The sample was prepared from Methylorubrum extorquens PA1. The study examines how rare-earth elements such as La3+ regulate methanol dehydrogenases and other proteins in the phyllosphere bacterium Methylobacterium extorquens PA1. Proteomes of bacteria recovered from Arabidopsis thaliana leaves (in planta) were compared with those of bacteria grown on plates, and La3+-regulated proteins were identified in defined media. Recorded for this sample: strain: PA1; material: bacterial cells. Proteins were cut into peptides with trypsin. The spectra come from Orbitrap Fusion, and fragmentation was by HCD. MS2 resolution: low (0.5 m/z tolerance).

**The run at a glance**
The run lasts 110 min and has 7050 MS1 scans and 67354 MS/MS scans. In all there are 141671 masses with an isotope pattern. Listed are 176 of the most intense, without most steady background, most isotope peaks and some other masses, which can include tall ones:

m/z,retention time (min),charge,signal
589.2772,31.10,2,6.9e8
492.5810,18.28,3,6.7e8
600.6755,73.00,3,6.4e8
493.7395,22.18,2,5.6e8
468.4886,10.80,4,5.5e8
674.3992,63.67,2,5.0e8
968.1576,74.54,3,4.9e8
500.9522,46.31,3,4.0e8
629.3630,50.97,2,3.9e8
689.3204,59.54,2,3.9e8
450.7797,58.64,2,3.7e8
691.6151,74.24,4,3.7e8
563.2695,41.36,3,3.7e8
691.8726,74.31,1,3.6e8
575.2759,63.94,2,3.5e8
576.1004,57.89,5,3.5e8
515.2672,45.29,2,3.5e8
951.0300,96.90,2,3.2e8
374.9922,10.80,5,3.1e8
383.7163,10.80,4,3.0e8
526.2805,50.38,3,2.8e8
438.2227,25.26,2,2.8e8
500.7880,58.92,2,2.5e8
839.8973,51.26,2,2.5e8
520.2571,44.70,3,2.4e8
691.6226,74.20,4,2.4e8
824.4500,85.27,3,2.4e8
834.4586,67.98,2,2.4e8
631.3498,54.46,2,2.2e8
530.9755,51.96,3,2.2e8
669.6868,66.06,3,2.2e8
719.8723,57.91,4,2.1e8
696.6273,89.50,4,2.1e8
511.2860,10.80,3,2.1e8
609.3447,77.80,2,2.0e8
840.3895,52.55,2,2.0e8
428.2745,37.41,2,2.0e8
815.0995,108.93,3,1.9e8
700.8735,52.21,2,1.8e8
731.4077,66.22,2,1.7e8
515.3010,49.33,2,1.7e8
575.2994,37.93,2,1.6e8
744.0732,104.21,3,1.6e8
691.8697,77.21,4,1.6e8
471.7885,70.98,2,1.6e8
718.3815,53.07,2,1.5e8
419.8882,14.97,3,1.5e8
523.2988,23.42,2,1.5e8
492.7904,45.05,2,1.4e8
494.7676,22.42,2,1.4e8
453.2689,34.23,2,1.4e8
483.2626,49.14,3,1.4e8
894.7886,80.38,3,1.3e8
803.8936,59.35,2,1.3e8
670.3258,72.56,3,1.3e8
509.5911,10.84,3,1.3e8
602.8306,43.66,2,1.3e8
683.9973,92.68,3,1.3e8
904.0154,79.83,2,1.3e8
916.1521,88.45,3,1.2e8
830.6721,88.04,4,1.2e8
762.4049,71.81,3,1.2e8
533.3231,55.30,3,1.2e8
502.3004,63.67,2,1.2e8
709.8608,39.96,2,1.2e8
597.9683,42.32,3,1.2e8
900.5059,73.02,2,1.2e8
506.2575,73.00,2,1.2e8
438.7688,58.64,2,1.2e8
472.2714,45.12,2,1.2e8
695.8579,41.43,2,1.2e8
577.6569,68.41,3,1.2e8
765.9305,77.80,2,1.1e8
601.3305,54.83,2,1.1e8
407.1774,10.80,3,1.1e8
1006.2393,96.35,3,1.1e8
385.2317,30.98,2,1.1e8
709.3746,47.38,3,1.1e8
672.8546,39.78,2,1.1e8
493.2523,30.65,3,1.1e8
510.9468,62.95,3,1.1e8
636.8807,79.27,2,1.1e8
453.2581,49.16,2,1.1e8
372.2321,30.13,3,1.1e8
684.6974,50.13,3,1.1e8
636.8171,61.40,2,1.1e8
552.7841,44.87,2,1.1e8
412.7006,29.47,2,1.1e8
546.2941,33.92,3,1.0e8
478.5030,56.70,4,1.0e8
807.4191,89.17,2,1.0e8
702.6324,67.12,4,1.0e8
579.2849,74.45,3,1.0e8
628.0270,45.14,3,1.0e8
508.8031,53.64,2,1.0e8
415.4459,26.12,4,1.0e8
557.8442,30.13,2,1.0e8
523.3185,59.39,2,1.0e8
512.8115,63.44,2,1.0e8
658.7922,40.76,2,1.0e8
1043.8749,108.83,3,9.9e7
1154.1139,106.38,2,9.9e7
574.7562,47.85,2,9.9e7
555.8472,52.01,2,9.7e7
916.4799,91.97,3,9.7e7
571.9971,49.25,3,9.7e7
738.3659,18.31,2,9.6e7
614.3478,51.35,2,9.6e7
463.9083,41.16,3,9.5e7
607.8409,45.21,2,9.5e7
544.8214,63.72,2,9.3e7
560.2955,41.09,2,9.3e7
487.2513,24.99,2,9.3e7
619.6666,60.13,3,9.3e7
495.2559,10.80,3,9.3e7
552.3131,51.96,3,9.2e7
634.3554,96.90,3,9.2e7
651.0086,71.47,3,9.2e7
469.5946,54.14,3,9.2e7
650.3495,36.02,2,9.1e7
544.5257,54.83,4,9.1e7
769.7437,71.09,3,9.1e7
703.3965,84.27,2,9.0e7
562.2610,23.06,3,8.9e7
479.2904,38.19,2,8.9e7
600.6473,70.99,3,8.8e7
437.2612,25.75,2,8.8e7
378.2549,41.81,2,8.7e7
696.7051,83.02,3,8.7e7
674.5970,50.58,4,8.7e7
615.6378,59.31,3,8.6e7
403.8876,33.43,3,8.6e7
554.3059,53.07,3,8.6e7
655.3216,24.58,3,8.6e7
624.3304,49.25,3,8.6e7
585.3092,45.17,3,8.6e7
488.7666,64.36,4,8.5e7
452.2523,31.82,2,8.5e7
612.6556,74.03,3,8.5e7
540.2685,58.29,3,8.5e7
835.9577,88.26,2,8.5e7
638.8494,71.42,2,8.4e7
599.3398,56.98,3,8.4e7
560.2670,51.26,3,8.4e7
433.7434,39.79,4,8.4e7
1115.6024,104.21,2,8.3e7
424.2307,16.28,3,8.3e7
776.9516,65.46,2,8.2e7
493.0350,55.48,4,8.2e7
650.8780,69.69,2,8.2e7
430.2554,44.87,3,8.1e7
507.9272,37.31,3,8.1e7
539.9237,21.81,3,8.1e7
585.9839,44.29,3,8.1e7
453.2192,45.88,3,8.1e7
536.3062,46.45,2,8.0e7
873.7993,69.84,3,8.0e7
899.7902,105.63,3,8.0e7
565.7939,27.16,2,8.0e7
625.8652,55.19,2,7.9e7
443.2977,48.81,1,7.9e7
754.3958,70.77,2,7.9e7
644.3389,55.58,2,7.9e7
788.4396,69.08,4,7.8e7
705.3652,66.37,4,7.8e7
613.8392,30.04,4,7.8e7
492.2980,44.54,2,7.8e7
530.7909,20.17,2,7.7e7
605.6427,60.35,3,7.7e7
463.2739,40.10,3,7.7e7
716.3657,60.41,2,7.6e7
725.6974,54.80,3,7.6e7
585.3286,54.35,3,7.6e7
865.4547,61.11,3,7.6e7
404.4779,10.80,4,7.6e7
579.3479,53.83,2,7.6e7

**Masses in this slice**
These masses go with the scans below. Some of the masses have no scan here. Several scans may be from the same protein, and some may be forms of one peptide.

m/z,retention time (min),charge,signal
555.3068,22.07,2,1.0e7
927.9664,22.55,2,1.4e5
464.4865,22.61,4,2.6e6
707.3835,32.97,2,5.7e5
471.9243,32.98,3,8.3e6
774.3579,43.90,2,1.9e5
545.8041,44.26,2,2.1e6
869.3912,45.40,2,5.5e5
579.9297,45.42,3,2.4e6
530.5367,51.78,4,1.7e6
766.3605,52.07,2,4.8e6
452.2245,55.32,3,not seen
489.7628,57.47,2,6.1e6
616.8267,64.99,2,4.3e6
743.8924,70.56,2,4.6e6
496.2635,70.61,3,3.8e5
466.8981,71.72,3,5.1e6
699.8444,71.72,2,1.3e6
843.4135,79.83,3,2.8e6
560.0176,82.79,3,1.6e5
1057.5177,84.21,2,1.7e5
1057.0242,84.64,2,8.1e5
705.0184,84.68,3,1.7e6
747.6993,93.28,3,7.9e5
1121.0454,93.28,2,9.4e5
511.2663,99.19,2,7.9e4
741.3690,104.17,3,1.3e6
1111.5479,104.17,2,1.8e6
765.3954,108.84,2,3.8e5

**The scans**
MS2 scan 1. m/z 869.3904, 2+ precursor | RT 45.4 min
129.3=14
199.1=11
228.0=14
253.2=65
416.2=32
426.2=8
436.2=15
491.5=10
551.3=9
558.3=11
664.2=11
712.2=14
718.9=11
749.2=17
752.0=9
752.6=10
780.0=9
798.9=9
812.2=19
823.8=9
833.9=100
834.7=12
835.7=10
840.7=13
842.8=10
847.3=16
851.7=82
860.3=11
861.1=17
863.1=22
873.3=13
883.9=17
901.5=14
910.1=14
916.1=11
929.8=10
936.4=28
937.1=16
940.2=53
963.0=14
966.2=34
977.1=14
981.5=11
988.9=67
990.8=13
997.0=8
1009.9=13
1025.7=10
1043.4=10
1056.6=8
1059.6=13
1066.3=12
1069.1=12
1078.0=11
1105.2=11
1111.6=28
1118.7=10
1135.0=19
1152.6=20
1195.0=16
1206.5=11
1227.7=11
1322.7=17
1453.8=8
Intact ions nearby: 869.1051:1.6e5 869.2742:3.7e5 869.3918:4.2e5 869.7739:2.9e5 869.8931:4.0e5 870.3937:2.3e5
Putative peptide: DHYGLTQC[Carbamidomethyl]VIDSDSK 0.99
Source protein: Aspartate--tRNA(Asp/Asn) ligase (aspS, B7KN33, Methylorubrum extorquens)
Matched peaks: {"y4": 436.2, "y5": 551.3, "y10": 1152.6, "y12": 1322.7, "y14++": 812.2, "b2": 253.2, "b3": 416.2, "y1-H2O": 129.3, "b9-H2O": 1056.6, "a5": 558.3, "parent-H2O++": 860.3}

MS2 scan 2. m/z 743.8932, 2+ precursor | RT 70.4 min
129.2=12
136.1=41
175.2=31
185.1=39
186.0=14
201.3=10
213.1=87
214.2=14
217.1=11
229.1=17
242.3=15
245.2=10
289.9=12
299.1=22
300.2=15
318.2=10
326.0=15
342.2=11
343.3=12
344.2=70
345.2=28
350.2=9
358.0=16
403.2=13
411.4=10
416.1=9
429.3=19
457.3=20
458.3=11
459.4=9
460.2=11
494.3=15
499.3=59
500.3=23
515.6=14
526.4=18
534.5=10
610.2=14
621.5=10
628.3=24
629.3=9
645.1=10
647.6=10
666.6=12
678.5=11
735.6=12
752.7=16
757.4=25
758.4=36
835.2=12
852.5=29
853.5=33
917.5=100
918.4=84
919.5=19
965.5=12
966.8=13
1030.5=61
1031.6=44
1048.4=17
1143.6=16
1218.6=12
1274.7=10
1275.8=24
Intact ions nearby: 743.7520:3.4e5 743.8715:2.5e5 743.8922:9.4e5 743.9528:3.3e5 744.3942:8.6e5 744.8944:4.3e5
Putative peptide: IVMLLC[Carbamidomethyl]EEPNIR 0.99
Source protein: Aspartate--tRNA(Asp/Asn) ligase (aspS, B7KN33, Methylorubrum extorquens)
Matched peaks: {"y1": 175.2, "y4": 499.3, "y5": 628.3, "y6": 757.4, "y7": 917.5, "y8": 1030.5, "y9": 1143.6, "y10": 1274.7, "b2": 213.1, "b3": 344.2, "b4": 457.3, "a2": 185.1, "a4": 429.3, "y4 isotope": 500.3, "y5 isotope": 629.3, "y8 isotope": 1031.6}

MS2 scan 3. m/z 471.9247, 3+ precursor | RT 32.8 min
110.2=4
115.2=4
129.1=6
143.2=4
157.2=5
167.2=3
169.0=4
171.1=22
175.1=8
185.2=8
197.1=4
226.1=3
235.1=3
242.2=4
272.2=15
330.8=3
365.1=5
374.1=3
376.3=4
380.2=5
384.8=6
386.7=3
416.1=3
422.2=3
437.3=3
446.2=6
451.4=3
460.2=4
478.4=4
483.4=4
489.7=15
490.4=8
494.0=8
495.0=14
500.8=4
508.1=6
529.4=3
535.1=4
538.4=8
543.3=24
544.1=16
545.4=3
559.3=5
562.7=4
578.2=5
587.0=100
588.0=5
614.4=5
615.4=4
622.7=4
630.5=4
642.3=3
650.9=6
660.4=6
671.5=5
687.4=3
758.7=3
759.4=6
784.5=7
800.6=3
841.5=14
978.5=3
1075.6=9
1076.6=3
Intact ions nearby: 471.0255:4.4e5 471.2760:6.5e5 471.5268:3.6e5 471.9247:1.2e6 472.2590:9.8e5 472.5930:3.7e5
Putative peptide: LGAPPHGGIAPGVDR 0.99
Source protein: Aspartate--tRNA(Asp/Asn) ligase (aspS, B7KN33, Methylorubrum extorquens)
Matched peaks: {"y1": 175.1, "y4": 446.2, "y5": 543.3, "y6": 614.4, "y8": 784.5, "y9": 841.5, "y10": 978.5, "y10++": 489.7, "y11": 1075.6, "y11++": 538.4, "y12++": 587.0, "y14++": 650.9, "b2": 171.1, "b3": 242.2, "b8": 687.4, "y1-H2O": 157.2, "a2": 143.2, "y2-H2O or y5++": 272.2, "imm H": 110.2, "y11 isotope": 1076.6}

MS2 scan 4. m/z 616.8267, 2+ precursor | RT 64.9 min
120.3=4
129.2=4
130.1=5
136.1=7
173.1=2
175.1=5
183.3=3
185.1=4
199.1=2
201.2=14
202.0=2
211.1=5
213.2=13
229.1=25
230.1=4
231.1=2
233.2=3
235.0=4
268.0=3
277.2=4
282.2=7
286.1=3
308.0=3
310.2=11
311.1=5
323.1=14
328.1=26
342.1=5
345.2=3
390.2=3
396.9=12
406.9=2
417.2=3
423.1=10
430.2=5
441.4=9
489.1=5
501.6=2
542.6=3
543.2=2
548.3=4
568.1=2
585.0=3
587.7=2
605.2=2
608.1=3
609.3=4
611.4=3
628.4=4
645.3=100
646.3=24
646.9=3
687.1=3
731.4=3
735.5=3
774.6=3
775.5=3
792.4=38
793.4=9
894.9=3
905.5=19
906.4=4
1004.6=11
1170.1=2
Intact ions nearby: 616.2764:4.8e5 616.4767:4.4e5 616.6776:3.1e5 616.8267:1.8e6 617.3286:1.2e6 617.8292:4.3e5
Putative peptide: EVVLFPMNQR 0.99
Source protein: Aspartate--tRNA(Asp/Asn) ligase (aspS, B7KN33, Methylorubrum extorquens)
Matched peaks: {"y1": 175.1, "y3": 417.2, "y4": 548.3, "y5": 645.3, "y5++": 323.1, "y6": 792.4, "y6++": 396.9, "y7": 905.5, "y8": 1004.6, "b2": 229.1, "b3": 328.1, "b4": 441.4, "y2-NH3": 286.1, "y6-NH3": 775.5, "b2-H2O": 211.1, "b3-H2O": 310.2, "a2": 201.2, "y5 isotope": 646.3, "y6 isotope": 793.4, "y7 isotope": 906.4}

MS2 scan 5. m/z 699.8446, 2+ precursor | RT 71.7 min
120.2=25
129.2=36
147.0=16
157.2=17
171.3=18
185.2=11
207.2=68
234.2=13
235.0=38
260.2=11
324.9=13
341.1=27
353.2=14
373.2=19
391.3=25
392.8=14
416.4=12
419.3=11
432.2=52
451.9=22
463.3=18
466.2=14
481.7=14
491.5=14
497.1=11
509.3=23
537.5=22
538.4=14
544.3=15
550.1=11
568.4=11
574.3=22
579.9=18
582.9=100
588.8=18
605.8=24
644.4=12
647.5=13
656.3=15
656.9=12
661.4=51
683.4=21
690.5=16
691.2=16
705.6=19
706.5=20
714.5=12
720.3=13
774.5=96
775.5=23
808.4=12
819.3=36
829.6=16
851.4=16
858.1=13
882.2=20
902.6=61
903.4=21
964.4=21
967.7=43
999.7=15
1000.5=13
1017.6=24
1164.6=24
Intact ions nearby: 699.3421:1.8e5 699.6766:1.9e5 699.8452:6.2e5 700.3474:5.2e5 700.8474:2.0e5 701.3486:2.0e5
Putative peptide: SFFDKLNDWAR 0.99
Source protein: Aspartate--tRNA(Asp/Asn) ligase (aspS, B7KN33, Methylorubrum extorquens)
Matched peaks: {"y3": 432.2, "y5": 661.4, "y6": 774.5, "y7": 902.6, "y7++": 451.9, "y8": 1017.6, "y8++": 509.3, "y9": 1164.6, "y9++": 582.9, "b2": 235.0, "b4": 497.1, "b8": 967.7, "y1-H2O": 157.2, "a2": 207.2, "imm F": 120.2, "y6 isotope": 775.5, "y7 isotope": 903.4}

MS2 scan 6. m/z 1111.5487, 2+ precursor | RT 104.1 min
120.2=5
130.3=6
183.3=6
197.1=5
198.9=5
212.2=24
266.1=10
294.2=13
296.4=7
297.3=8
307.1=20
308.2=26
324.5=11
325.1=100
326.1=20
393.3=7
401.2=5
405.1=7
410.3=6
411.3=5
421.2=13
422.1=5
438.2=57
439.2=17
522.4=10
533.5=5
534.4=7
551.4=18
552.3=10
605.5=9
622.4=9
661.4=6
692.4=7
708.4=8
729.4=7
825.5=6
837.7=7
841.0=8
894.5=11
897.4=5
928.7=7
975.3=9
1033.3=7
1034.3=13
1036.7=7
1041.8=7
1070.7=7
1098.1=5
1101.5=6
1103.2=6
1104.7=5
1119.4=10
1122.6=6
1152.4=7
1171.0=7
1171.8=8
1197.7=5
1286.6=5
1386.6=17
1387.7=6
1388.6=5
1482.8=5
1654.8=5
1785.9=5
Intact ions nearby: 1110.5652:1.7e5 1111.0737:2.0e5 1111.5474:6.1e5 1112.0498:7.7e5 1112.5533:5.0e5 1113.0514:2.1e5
Putative peptide: NPLIIADVTDEFADDAVEFK 0.99
Source protein: Aspartate--tRNA(Asp/Asn) ligase (aspS, B7KN33, Methylorubrum extorquens)
Matched peaks: {"y2": 294.2, "y4": 522.4, "y6": 708.4, "y8": 894.5, "y9": 1041.8, "y12": 1386.6, "b2": 212.2, "b3": 325.1, "b4": 438.2, "b5": 551.4, "b6": 622.4, "y3-H2O": 405.1, "y15-NH3": 1654.8, "b3-H2O": 307.1, "b3-NH3": 308.2, "b4-NH3": 421.2, "b5-H2O": 533.5, "b5-NH3": 534.4, "b6-NH3": 605.5, "a3": 297.3, "a4": 410.3, "imm F": 120.2, "b4-NH3 isotope": 422.1, "b4 isotope": 439.2, "y12 isotope": 1387.7}

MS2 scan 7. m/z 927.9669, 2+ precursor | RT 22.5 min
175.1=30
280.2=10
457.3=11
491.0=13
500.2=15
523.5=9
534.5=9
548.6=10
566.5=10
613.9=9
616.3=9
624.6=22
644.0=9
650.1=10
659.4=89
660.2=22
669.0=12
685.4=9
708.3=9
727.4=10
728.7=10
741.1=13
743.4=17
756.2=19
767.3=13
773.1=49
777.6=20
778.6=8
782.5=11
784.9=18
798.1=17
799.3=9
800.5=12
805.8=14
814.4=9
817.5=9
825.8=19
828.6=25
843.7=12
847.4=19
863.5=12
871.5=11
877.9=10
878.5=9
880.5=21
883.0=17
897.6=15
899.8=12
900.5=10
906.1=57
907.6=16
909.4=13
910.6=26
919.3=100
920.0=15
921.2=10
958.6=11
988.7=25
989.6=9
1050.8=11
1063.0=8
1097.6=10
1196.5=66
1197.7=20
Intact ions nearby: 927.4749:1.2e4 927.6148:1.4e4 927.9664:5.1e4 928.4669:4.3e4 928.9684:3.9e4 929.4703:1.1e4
Putative peptide: THTC[Carbamidomethyl]GAIRPSDVGQTVR 0.98
Source protein: Aspartate--tRNA(Asp/Asn) ligase (aspS, B7KN33, Methylorubrum extorquens)
Matched peaks: {"y1": 175.1, "y6": 659.4, "y9": 958.6, "y12++": 650.1, "b4": 500.2, "b11": 1196.5, "y10-NH3": 1097.6, "b8-NH3": 880.5, "parent-H2O++": 919.3, "y6 isotope": 660.2, "b11 isotope": 1197.7}

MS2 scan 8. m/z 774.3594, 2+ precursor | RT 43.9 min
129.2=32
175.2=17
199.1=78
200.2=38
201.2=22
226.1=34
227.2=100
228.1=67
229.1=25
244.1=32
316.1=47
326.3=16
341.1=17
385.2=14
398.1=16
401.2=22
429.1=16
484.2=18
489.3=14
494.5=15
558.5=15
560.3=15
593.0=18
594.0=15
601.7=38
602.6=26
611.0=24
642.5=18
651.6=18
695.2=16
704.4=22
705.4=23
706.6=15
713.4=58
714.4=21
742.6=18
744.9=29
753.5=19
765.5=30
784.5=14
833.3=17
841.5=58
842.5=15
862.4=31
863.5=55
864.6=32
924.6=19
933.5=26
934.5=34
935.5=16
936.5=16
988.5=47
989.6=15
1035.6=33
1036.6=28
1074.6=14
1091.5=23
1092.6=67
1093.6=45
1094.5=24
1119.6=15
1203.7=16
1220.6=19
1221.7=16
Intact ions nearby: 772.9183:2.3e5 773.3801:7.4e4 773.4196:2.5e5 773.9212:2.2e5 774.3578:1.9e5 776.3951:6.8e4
Putative peptide: AEDLMM[Oxidation]GAPAEATPK 0.95
Source protein: Aspartate--tRNA(Asp/Asn) ligase (aspS, B7KN33, Methylorubrum extorquens)
Matched peaks: {"y2": 244.1, "y7": 713.4, "y8": 784.5, "y9": 841.5, "y10": 988.5, "y11": 1119.6, "b2": 201.2, "b3": 316.1, "b4": 429.1, "b12": 1203.7, "y1-H2O": 129.2, "y2-H2O": 226.1, "y2-NH3": 227.2, "a4": 401.2, "b5 or y11++": 560.3, "parent-H2O++": 765.5, "y7 isotope": 714.4, "y9 isotope": 842.5, "y10 isotope": 989.6}

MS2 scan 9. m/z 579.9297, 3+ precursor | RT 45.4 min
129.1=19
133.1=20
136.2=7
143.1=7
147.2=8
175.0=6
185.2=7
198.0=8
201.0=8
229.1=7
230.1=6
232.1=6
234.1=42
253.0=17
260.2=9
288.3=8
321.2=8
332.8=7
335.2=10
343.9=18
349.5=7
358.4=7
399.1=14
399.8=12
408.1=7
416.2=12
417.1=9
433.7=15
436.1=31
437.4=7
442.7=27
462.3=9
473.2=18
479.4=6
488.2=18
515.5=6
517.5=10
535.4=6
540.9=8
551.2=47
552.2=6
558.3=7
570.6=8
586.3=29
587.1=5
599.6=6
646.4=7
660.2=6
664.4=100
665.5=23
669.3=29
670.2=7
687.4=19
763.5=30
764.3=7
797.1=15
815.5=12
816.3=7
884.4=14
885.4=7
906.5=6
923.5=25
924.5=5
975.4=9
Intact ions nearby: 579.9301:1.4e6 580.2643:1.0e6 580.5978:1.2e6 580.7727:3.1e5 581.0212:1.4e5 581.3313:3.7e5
Same neutral mass as scan 1, at another charge and at about the same time. Shared peaks include scan 1's b2, b3, y4 and y5.
Putative peptide: DHYGLTQC[Carbamidomethyl]VIDSDSK 0.99
Source protein: Aspartate--tRNA(Asp/Asn) ligase (aspS, B7KN33, Methylorubrum extorquens)
Matched peaks: {"y1": 147.2, "y2": 234.1, "y4": 436.1, "y5": 551.2, "y6": 664.4, "y6++": 332.8, "y7": 763.5, "y8": 923.5, "y8++": 462.3, "b2": 253.0, "b3": 416.2, "b4": 473.2, "b5": 586.3, "b6": 687.4, "b7": 815.5, "b8": 975.4, "b8++": 488.2, "y1-H2O": 129.1, "y6-H2O": 646.4, "y9-H2O++": 517.5, "b6-H2O": 669.3, "b7-H2O++ or b3-NH3": 399.1, "imm Y": 136.2, "y5 isotope": 552.2, "b5 isotope": 587.1, "y6 isotope": 665.5, "b6-H2O isotope": 670.2, "y7 isotope": 764.3, "y8 isotope": 924.5}

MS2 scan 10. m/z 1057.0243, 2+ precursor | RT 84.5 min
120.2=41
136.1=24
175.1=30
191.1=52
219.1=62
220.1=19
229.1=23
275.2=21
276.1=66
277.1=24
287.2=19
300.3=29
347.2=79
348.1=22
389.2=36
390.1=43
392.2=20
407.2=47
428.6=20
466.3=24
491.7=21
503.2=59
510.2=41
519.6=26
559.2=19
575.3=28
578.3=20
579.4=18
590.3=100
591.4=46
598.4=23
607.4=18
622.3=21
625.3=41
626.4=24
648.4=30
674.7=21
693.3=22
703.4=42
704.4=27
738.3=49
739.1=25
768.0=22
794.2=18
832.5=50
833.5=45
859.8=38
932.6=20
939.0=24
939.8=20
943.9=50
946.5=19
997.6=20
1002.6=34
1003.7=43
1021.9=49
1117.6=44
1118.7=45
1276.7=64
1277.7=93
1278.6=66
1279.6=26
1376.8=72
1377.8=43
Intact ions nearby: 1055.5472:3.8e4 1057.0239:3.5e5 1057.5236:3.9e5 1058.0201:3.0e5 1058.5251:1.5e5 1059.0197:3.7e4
Putative peptide: AFQYDIVC[Carbamidomethyl]NGIELSSGAIR 0.99
Source protein: Aspartate--tRNA(Asp/Asn) ligase (aspS, B7KN33, Methylorubrum extorquens)
Matched peaks: {"y1": 175.1, "y5": 503.2, "y6": 590.3, "y7": 703.4, "y8": 832.5, "y10": 1002.6, "y12": 1276.7, "b2": 219.1, "b3": 347.2, "b4": 510.2, "b5": 625.3, "b6": 738.3, "b8": 997.6, "y17-H2O++": 939.0, "a2": 191.1, "imm F": 120.2, "imm Y": 136.1, "y6 isotope": 591.4}

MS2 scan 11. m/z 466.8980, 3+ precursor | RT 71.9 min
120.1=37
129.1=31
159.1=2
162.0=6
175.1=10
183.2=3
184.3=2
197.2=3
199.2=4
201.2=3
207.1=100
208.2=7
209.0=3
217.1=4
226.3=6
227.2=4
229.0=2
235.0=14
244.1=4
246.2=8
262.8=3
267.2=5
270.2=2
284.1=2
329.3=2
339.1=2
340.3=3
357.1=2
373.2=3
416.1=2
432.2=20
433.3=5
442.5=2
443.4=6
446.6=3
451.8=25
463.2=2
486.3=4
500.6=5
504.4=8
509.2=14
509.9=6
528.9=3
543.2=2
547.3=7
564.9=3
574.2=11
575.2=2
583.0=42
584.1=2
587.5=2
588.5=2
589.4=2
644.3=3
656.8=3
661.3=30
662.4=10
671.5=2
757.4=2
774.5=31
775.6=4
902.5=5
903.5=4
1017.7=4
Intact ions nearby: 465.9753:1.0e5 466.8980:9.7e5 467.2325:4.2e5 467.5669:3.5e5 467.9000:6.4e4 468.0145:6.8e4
Same neutral mass as scan 5, at another charge and at about the same time. Recurring here: that scan's b2, y3, y5, y6, y7, y7++, y8++ and y9++.
Putative peptide: SFFDKLNDWAR 0.99
Source protein: Aspartate--tRNA(Asp/Asn) ligase (aspS, B7KN33, Methylorubrum extorquens)
Matched peaks: {"y1": 175.1, "y2": 246.2, "y3": 432.2, "y4": 547.3, "y5": 661.3, "y6": 774.5, "y7": 902.5, "y7++": 451.8, "y8++": 509.2, "y9++": 583.0, "b2": 235.0, "y5-NH3": 644.3, "y6-NH3": 757.4, "b2-H2O": 217.1, "a2": 207.1, "y9-NH3++ or y9-H2O++": 574.2, "imm F": 120.1, "imm W": 159.1, "y3 isotope": 433.3, "y5 isotope": 662.4, "y6 isotope": 775.6}

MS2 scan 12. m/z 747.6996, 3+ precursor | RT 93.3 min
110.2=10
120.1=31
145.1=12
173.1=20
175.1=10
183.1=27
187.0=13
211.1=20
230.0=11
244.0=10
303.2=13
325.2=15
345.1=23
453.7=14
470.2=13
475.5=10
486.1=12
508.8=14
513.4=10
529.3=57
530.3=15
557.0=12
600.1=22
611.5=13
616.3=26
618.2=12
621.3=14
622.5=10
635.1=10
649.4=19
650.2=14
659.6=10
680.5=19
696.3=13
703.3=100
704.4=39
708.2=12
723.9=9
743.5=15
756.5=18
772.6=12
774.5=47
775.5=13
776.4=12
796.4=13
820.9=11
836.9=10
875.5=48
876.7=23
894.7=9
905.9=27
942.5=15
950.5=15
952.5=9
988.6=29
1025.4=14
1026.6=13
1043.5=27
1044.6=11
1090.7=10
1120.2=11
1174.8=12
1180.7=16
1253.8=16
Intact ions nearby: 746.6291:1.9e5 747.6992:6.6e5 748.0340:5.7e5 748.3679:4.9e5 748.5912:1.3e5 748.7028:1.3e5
Putative peptide: EGGFFEFQTPILTASSPEGAR 0.99
Source protein: Aspartate--tRNA(Asp/Asn) ligase (aspS, B7KN33, Methylorubrum extorquens)
Matched peaks: {"y1": 175.1, "y3": 303.2, "y5": 529.3, "y6": 616.3, "y7": 703.3, "y8": 774.5, "y9": 875.5, "y10": 988.6, "y12++": 600.1, "b2": 187.0, "b3": 244.0, "b8": 942.5, "b9": 1043.5, "b11": 1253.8, "b17++": 905.9, "b6-H2O": 649.4, "b7-H2O": 796.4, "imm F": 120.1, "y5 isotope": 530.3, "y7 isotope": 704.4, "y8 isotope": 775.5, "b9 isotope": 1044.6}

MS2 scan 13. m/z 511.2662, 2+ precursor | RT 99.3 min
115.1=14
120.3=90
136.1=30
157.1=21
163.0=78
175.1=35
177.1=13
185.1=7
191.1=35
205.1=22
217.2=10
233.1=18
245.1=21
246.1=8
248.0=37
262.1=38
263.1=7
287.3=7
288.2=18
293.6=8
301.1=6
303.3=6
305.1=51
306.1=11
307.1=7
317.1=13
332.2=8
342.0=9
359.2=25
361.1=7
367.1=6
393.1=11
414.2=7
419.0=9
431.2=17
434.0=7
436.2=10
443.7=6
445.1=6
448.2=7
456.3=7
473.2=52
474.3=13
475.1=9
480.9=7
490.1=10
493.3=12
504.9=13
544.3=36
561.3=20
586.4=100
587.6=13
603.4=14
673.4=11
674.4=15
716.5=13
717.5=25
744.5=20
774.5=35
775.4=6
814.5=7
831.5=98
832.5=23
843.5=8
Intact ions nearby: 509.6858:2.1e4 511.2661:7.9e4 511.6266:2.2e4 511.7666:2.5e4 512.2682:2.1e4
Putative peptide: [Carbamyl]-FGGMLNALR 0.90
Source protein: Aspartate--tRNA(Asp/Asn) ligase (aspS, B7KN33, Methylorubrum extorquens)
Matched peaks: {"y1": 175.1, "y2": 288.2, "y3": 359.2, "y4": 473.2, "y5": 586.4, "y6": 717.5, "y7": 774.5, "y8": 831.5, "b1": 191.1, "b2": 248.0, "b3": 305.1, "b4": 436.2, "y1-H2O": 157.1, "y4-NH3": 456.3, "y8-NH3": 814.5, "a1": 163.0, "imm F": 120.3, "y4 isotope": 474.3, "y5 isotope": 587.6, "y7 isotope": 775.4, "y8 isotope": 832.5}

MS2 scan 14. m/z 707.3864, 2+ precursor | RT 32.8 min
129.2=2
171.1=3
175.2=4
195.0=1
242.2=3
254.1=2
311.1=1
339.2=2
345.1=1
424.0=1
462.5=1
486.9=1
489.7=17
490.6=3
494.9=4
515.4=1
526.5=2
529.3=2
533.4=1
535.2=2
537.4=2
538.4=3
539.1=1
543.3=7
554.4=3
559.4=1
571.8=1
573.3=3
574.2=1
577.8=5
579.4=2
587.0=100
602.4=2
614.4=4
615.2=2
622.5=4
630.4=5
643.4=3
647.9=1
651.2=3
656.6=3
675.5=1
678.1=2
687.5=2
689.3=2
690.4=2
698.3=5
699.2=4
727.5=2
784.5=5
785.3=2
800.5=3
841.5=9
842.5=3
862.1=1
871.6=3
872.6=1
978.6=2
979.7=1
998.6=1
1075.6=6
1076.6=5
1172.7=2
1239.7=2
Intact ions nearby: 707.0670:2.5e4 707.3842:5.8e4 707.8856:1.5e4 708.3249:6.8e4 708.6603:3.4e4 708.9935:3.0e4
Same neutral mass as scan 3, at another charge and at about the same time. Recurring here: scan 3's y6, y8, y9, y10, y10++, y11, y11++ and y12++.
Putative peptide: LGAPPHGGIAPGVDR 0.99
Source protein: Aspartate--tRNA(Asp/Asn) ligase (aspS, B7KN33, Methylorubrum extorquens)
Matched peaks: {"y1": 175.2, "y5": 543.3, "y6": 614.4, "y8": 784.5, "y9": 841.5, "y10": 978.6, "y10++": 489.7, "y11": 1075.6, "y11++": 538.4, "y12": 1172.7, "y12++": 587.0, "y13++": 622.5, "b2": 171.1, "b3": 242.2, "b6": 573.3, "b7": 630.4, "b9": 800.5, "b10": 871.6, "b14": 1239.7, "y11-H2O++": 529.3, "y12-H2O++": 577.8, "b6 isotope": 574.2, "y6 isotope": 615.2, "y8 isotope": 785.3, "y9 isotope": 842.5, "b10 isotope": 872.6, "y10 isotope": 979.7, "y11 isotope": 1076.6}

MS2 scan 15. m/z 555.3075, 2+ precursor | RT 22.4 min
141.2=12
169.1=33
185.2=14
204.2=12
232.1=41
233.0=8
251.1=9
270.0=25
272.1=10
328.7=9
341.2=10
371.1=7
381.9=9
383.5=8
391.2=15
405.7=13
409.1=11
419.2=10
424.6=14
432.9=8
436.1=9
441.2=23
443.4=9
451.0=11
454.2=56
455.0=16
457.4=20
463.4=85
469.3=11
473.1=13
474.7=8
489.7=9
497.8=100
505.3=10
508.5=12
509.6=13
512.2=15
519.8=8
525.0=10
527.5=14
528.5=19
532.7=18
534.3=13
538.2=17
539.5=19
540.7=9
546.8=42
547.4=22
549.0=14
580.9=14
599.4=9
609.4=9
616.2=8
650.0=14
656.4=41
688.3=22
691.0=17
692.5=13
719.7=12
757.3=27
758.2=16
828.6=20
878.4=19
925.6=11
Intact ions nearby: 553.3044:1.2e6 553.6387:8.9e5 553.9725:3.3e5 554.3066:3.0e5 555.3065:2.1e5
Putative peptide: AIPATGAAGQPR 0.99
Source protein: Aspartate--tRNA(Asp/Asn) ligase (aspS, B7KN33, Methylorubrum extorquens)
Matched peaks: {"y2": 272.1, "y4": 457.4, "y5": 528.5, "y6": 599.4, "y7": 656.4, "y8": 757.3, "y9": 828.6, "y10": 925.6, "y10++": 463.4, "y11++": 519.8, "b2": 185.2, "b5": 454.2, "y3-NH3": 383.5, "b9-H2O": 692.5, "parent-H2O++": 546.8, "b5 isotope": 455.0, "y8 isotope": 758.2}

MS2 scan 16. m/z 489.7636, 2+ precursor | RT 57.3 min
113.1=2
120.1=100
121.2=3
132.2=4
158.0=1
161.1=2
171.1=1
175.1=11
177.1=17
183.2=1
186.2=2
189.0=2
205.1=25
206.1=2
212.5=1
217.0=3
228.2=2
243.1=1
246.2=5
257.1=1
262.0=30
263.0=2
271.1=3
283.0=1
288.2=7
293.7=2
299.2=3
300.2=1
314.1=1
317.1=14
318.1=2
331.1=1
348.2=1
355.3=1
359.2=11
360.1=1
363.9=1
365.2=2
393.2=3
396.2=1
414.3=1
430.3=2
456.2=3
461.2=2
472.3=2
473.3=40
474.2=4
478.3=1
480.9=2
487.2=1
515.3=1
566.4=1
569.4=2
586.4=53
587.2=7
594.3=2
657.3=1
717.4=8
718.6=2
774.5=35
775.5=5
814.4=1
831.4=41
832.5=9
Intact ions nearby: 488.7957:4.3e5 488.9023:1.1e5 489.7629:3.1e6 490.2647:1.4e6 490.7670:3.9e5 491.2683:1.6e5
Compared with scan 13, the neutral mass is about 43.01 Da lighter. Shared peaks include scan 13's y1, y2, y3, y4, y5, y6, y7 and y8. Moved by the same mass: scan 13's b2 to 205.1, b3 to 262.0, b4 to 393.2.
Putative peptide: FGGMLNALR 0.99
Source protein: Aspartate--tRNA(Asp/Asn) ligase (aspS, B7KN33, Methylorubrum extorquens)
Matched peaks: {"y1": 175.1, "y2": 288.2, "y3": 359.2, "y4": 473.3, "y5": 586.4, "y6": 717.4, "y7": 774.5, "y8": 831.4, "b2": 205.1, "b3": 262.0, "b4": 393.2, "y2-NH3": 271.1, "y4-NH3": 456.2, "a2": 177.1, "a4": 365.2, "parent-H2O++": 480.9, "y3 isotope": 360.1, "y4 isotope": 474.2, "y5 isotope": 587.2, "y6 isotope": 718.6, "y7 isotope": 775.5, "y8 isotope": 832.5}

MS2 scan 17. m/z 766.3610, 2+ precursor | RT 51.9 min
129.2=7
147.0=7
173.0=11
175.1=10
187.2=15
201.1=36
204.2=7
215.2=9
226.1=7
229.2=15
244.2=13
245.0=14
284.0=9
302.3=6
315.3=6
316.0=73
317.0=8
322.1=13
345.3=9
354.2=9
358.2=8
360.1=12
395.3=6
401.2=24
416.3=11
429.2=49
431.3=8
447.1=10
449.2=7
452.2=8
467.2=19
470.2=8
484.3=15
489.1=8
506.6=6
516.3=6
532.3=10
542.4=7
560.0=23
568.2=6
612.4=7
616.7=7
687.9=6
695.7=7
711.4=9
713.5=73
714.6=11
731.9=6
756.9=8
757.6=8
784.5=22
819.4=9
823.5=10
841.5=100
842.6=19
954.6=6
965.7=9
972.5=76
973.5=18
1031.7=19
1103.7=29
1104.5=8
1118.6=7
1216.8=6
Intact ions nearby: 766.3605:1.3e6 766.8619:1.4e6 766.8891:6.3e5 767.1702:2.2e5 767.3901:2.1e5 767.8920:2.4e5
Relative to scan 8, this peptide measures about 16.00 Da lighter. The peaks in common include scan 8's b2, b3, b4, y2, y7, y8 and y9. Shifted by that mass: scan 8's y10 to 972.5, y11 to 1103.7.
Putative peptide: AEDLMMGAPAEATPK 0.99
Source protein: Aspartate--tRNA(Asp/Asn) ligase (aspS, B7KN33, Methylorubrum extorquens)
Matched peaks: {"y1": 147.0, "y2": 244.2, "y3": 345.3, "y4": 416.3, "y7": 713.5, "y8": 784.5, "y9": 841.5, "y10": 972.5, "y11": 1103.7, "y12": 1216.8, "b2": 201.1, "b3": 316.0, "b4": 429.2, "b8": 819.4, "y1-H2O": 129.2, "y2-H2O": 226.1, "y9-H2O": 823.5, "y10-H2O": 954.6, "b5-H2O": 542.4, "a2": 173.0, "a4": 401.2, "a5": 532.3, "parent-H2O++": 757.6, "y7 isotope": 714.6, "y9 isotope": 842.6, "y10 isotope": 973.5, "y11 isotope": 1104.5}

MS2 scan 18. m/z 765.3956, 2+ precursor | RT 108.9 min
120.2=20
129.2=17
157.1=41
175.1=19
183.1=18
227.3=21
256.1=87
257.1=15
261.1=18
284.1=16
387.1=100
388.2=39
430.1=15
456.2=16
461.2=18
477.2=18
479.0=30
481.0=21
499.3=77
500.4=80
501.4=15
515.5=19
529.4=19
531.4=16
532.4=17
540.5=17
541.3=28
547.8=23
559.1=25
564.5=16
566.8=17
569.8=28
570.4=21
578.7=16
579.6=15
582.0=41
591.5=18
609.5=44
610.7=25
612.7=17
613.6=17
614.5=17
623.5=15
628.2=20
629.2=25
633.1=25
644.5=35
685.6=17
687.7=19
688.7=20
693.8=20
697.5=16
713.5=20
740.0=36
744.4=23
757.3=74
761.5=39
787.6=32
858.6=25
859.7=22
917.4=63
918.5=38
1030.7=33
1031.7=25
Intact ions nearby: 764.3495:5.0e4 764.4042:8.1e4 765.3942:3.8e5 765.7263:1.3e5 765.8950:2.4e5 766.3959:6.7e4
Against scan 2, the neutral mass is about 43.00 Da heavier. The peaks in common include that scan's y1, y4, y5, y6, y7 and y8. Shifted by that mass: scan 2's b2 to 256.1, b3 to 387.1, b4 to 500.4.
Putative peptide: [Carbamyl]-IVMLLC[Carbamidomethyl]EEPNIR 0.90
Source protein: Aspartate--tRNA(Asp/Asn) ligase (aspS, B7KN33, Methylorubrum extorquens)
Matched peaks: {"y1": 175.1, "y4": 499.3, "y5": 628.2, "y6": 757.3, "y7": 917.4, "y8": 1030.7, "b1": 157.1, "b2": 256.1, "b3": 387.1, "b4": 500.4, "b5": 613.6, "a1": 129.2, "b4 isotope": 501.4, "y7 isotope": 918.5, "y8 isotope": 1031.7}

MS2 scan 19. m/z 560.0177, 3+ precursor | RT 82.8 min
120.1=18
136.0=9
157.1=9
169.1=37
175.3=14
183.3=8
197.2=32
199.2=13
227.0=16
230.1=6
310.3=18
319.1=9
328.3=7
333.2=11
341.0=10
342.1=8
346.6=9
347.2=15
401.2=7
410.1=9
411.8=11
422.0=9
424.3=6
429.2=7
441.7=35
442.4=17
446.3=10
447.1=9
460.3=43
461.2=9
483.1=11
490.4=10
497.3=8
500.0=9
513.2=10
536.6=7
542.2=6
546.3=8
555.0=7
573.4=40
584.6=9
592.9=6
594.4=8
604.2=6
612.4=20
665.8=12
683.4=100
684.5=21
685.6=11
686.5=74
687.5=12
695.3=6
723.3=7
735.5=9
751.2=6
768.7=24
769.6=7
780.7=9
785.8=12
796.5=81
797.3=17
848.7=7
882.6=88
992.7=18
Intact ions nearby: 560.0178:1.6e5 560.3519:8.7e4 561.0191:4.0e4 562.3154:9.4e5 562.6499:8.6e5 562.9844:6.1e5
Putative peptide: LRGADVALPVLILTAR 0.99
Source protein: DNA-binding response regulator (BK022_26600, A0A1S1NVK1, Methylorubrum extorquens)
Matched peaks: {"y1": 175.3, "y3": 347.2, "y4": 460.3, "y5": 573.4, "y6": 686.5, "y8": 882.6, "y8++": 441.7, "b5": 513.2, "b6": 612.4, "b7": 683.4, "b8": 796.5, "b10": 992.7, "b3-NH3": 310.3, "b6-H2O": 594.4, "y4 isotope": 461.2, "b7 isotope": 684.5, "y6 isotope": 687.5, "b8 isotope": 797.3}

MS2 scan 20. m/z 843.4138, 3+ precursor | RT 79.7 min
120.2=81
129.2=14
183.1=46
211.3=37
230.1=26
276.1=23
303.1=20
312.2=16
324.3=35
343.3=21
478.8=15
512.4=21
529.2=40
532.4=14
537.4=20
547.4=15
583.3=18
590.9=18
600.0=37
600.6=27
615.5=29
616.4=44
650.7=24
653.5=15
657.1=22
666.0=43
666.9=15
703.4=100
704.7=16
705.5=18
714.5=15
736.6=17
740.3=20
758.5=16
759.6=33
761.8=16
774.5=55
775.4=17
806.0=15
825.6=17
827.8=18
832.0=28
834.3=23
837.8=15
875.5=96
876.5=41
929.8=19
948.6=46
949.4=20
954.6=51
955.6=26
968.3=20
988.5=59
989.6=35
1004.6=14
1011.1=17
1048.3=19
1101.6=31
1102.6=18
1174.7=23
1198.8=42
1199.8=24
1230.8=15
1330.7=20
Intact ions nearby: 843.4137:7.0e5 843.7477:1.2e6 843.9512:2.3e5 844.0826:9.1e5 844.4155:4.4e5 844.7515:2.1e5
Against scan 12, this peptide measures about 287.14 Da heavier. Recurring here: scan 12's y3, y5, y6, y7, y8, y9, y10 and y12++. Moved by the same mass: scan 12's b9 to 1330.7 (b11 here).
Putative peptide: MREGGFFEFQTPILTASSPEGAR 0.99
Source protein: Aspartate--tRNA(Asp/Asn) ligase (aspS, B7KN33, Methylorubrum extorquens)
Matched peaks: {"y3": 303.1, "y5": 529.2, "y6": 616.4, "y7": 703.4, "y8": 774.5, "y9": 875.5, "y10": 988.5, "y12": 1198.8, "y12++": 600.0, "y13++": 650.7, "b7": 825.6, "b8": 954.6, "b10++": 615.5, "b11": 1330.7, "b11++": 666.0, "b14++": 827.8, "y5-NH3": 512.4, "b11-H2O++": 657.1, "b12-H2O++ or y14-H2O++": 705.5, "y14++ or b12++": 714.5, "b9 or y11": 1101.6, "parent-H2O+++": 837.8, "imm F": 120.2, "y8 isotope": 775.4, "y9 isotope": 876.5, "b8 isotope": 955.6, "y10 isotope": 989.6, "y12 isotope": 1199.8}

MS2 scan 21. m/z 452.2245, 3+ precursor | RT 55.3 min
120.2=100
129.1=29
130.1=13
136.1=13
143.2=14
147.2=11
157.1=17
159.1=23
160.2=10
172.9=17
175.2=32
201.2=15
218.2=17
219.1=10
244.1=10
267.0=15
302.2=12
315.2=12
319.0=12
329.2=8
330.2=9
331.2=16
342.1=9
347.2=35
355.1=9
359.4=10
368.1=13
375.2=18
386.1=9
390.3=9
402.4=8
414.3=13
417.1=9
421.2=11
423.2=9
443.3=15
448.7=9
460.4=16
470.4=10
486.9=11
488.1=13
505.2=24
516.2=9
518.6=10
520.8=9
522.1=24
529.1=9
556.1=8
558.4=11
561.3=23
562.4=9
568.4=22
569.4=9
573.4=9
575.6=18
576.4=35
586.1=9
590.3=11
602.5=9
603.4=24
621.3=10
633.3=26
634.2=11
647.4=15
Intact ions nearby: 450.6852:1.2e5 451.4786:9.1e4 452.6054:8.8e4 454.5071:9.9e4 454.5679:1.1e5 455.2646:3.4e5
Putative peptide: AGDAVFFAAGTEAK 0.99
Source protein: Aspartate--tRNA(Asp/Asn) ligase (aspS, B7KN33, Methylorubrum extorquens)
Matched peaks: {"y1": 147.2, "y2": 218.2, "y3": 347.2, "y5": 505.2, "y6": 576.4, "y7": 647.4, "y10++": 520.8, "b3": 244.1, "b4": 315.2, "b5": 414.3, "b6": 561.3, "b8++": 390.3, "b2 or y1-H2O": 129.1, "imm F": 120.2, "b6 isotope": 562.4}

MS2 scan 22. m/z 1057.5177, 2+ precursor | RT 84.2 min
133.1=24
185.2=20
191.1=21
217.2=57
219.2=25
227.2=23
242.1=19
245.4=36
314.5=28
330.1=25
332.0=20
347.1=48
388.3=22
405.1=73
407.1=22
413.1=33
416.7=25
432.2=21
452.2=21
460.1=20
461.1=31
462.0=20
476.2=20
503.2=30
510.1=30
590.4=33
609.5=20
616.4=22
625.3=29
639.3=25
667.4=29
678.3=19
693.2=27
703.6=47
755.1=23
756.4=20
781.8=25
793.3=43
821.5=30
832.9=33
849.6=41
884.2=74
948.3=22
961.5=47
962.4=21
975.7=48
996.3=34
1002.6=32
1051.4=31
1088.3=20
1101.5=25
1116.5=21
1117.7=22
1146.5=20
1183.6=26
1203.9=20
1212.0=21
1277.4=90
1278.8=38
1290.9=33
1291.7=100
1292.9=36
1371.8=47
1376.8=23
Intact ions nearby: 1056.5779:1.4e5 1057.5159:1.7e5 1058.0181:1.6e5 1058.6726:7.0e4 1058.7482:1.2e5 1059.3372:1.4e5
Against scan 10, this peptide measures about 0.99 Da heavier. Shared peaks include scan 10's b2, b3, b4, b5, y5, y6, y7 and y10.
Putative peptide: AFQYDIVC[Carbamidomethyl]N[Deamidated]GIELSSGAIR 0.98
Source protein: Aspartate--tRNA(Asp/Asn) ligase (aspS, B7KN33, Methylorubrum extorquens)
Matched peaks: {"y5": 503.2, "y6": 590.4, "y7": 703.6, "y10": 1002.6, "y11": 1117.7, "y12": 1277.4, "y12++": 639.3, "y13": 1376.8, "b2": 219.2, "b3": 347.1, "b4": 510.1, "b5": 625.3, "b3-NH3": 330.1, "a2": 191.1}

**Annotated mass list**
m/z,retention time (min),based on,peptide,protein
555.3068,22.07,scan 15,AIPATGAAGQPR,aspS
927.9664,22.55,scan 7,THTC[Carbamidomethyl]GAIRPSDVGQTVR,aspS
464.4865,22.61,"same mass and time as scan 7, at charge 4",THTC[Carbamidomethyl]GAIRPSDVGQTVR,aspS
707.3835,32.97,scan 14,LGAPPHGGIAPGVDR,aspS
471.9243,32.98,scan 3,LGAPPHGGIAPGVDR,aspS
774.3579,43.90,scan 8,AEDLMM[Oxidation]GAPAEATPK,aspS
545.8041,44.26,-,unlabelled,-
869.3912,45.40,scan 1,DHYGLTQC[Carbamidomethyl]VIDSDSK,aspS
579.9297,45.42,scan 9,DHYGLTQC[Carbamidomethyl]VIDSDSK,aspS
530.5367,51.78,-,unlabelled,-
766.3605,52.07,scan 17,AEDLMMGAPAEATPK,aspS
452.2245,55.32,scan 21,AGDAVFFAAGTEAK,aspS
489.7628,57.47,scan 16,FGGMLNALR,aspS
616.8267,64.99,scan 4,EVVLFPMNQR,aspS
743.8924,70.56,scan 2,IVMLLC[Carbamidomethyl]EEPNIR,aspS
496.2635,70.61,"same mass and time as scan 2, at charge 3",IVMLLC[Carbamidomethyl]EEPNIR,aspS
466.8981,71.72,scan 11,SFFDKLNDWAR,aspS
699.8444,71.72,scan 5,SFFDKLNDWAR,aspS
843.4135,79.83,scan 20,MREGGFFEFQTPILTASSPEGAR,aspS
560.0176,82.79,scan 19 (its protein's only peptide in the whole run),LRGADVALPVLILTAR,DNA-binding response regulator (A0A1S1NVK1) (rests on one peptide)
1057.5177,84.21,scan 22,AFQYDIVC[Carbamidomethyl]N[Deamidated]GIELSSGAIR,aspS
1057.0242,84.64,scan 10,AFQYDIVC[Carbamidomethyl]NGIELSSGAIR,aspS
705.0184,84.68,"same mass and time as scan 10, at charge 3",AFQYDIVC[Carbamidomethyl]NGIELSSGAIR,aspS
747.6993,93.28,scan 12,EGGFFEFQTPILTASSPEGAR,aspS
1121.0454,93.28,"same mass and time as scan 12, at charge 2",EGGFFEFQTPILTASSPEGAR,aspS
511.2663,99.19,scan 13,[Carbamyl]-FGGMLNALR,aspS
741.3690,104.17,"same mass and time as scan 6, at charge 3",NPLIIADVTDEFADDAVEFK,aspS
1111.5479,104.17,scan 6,NPLIIADVTDEFADDAVEFK,aspS
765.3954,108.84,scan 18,[Carbamyl]-IVMLLC[Carbamidomethyl]EEPNIR,aspS

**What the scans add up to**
- Scans 1, 2, 3, 4, 5, 6, 7, 8, 9, 10, 11, 12, 13, 14, 15, 16, 17, 18, 20, 21 and 22: 14 peptides of Aspartate--tRNA(Asp/Asn) ligase (aspS, B7KN33, Methylorubrum extorquens). These scans cover residues 6-22, 43-57, 156-178, 295-314, 328-350, 395-408, 485-503 and 528-588 of its 604 residues.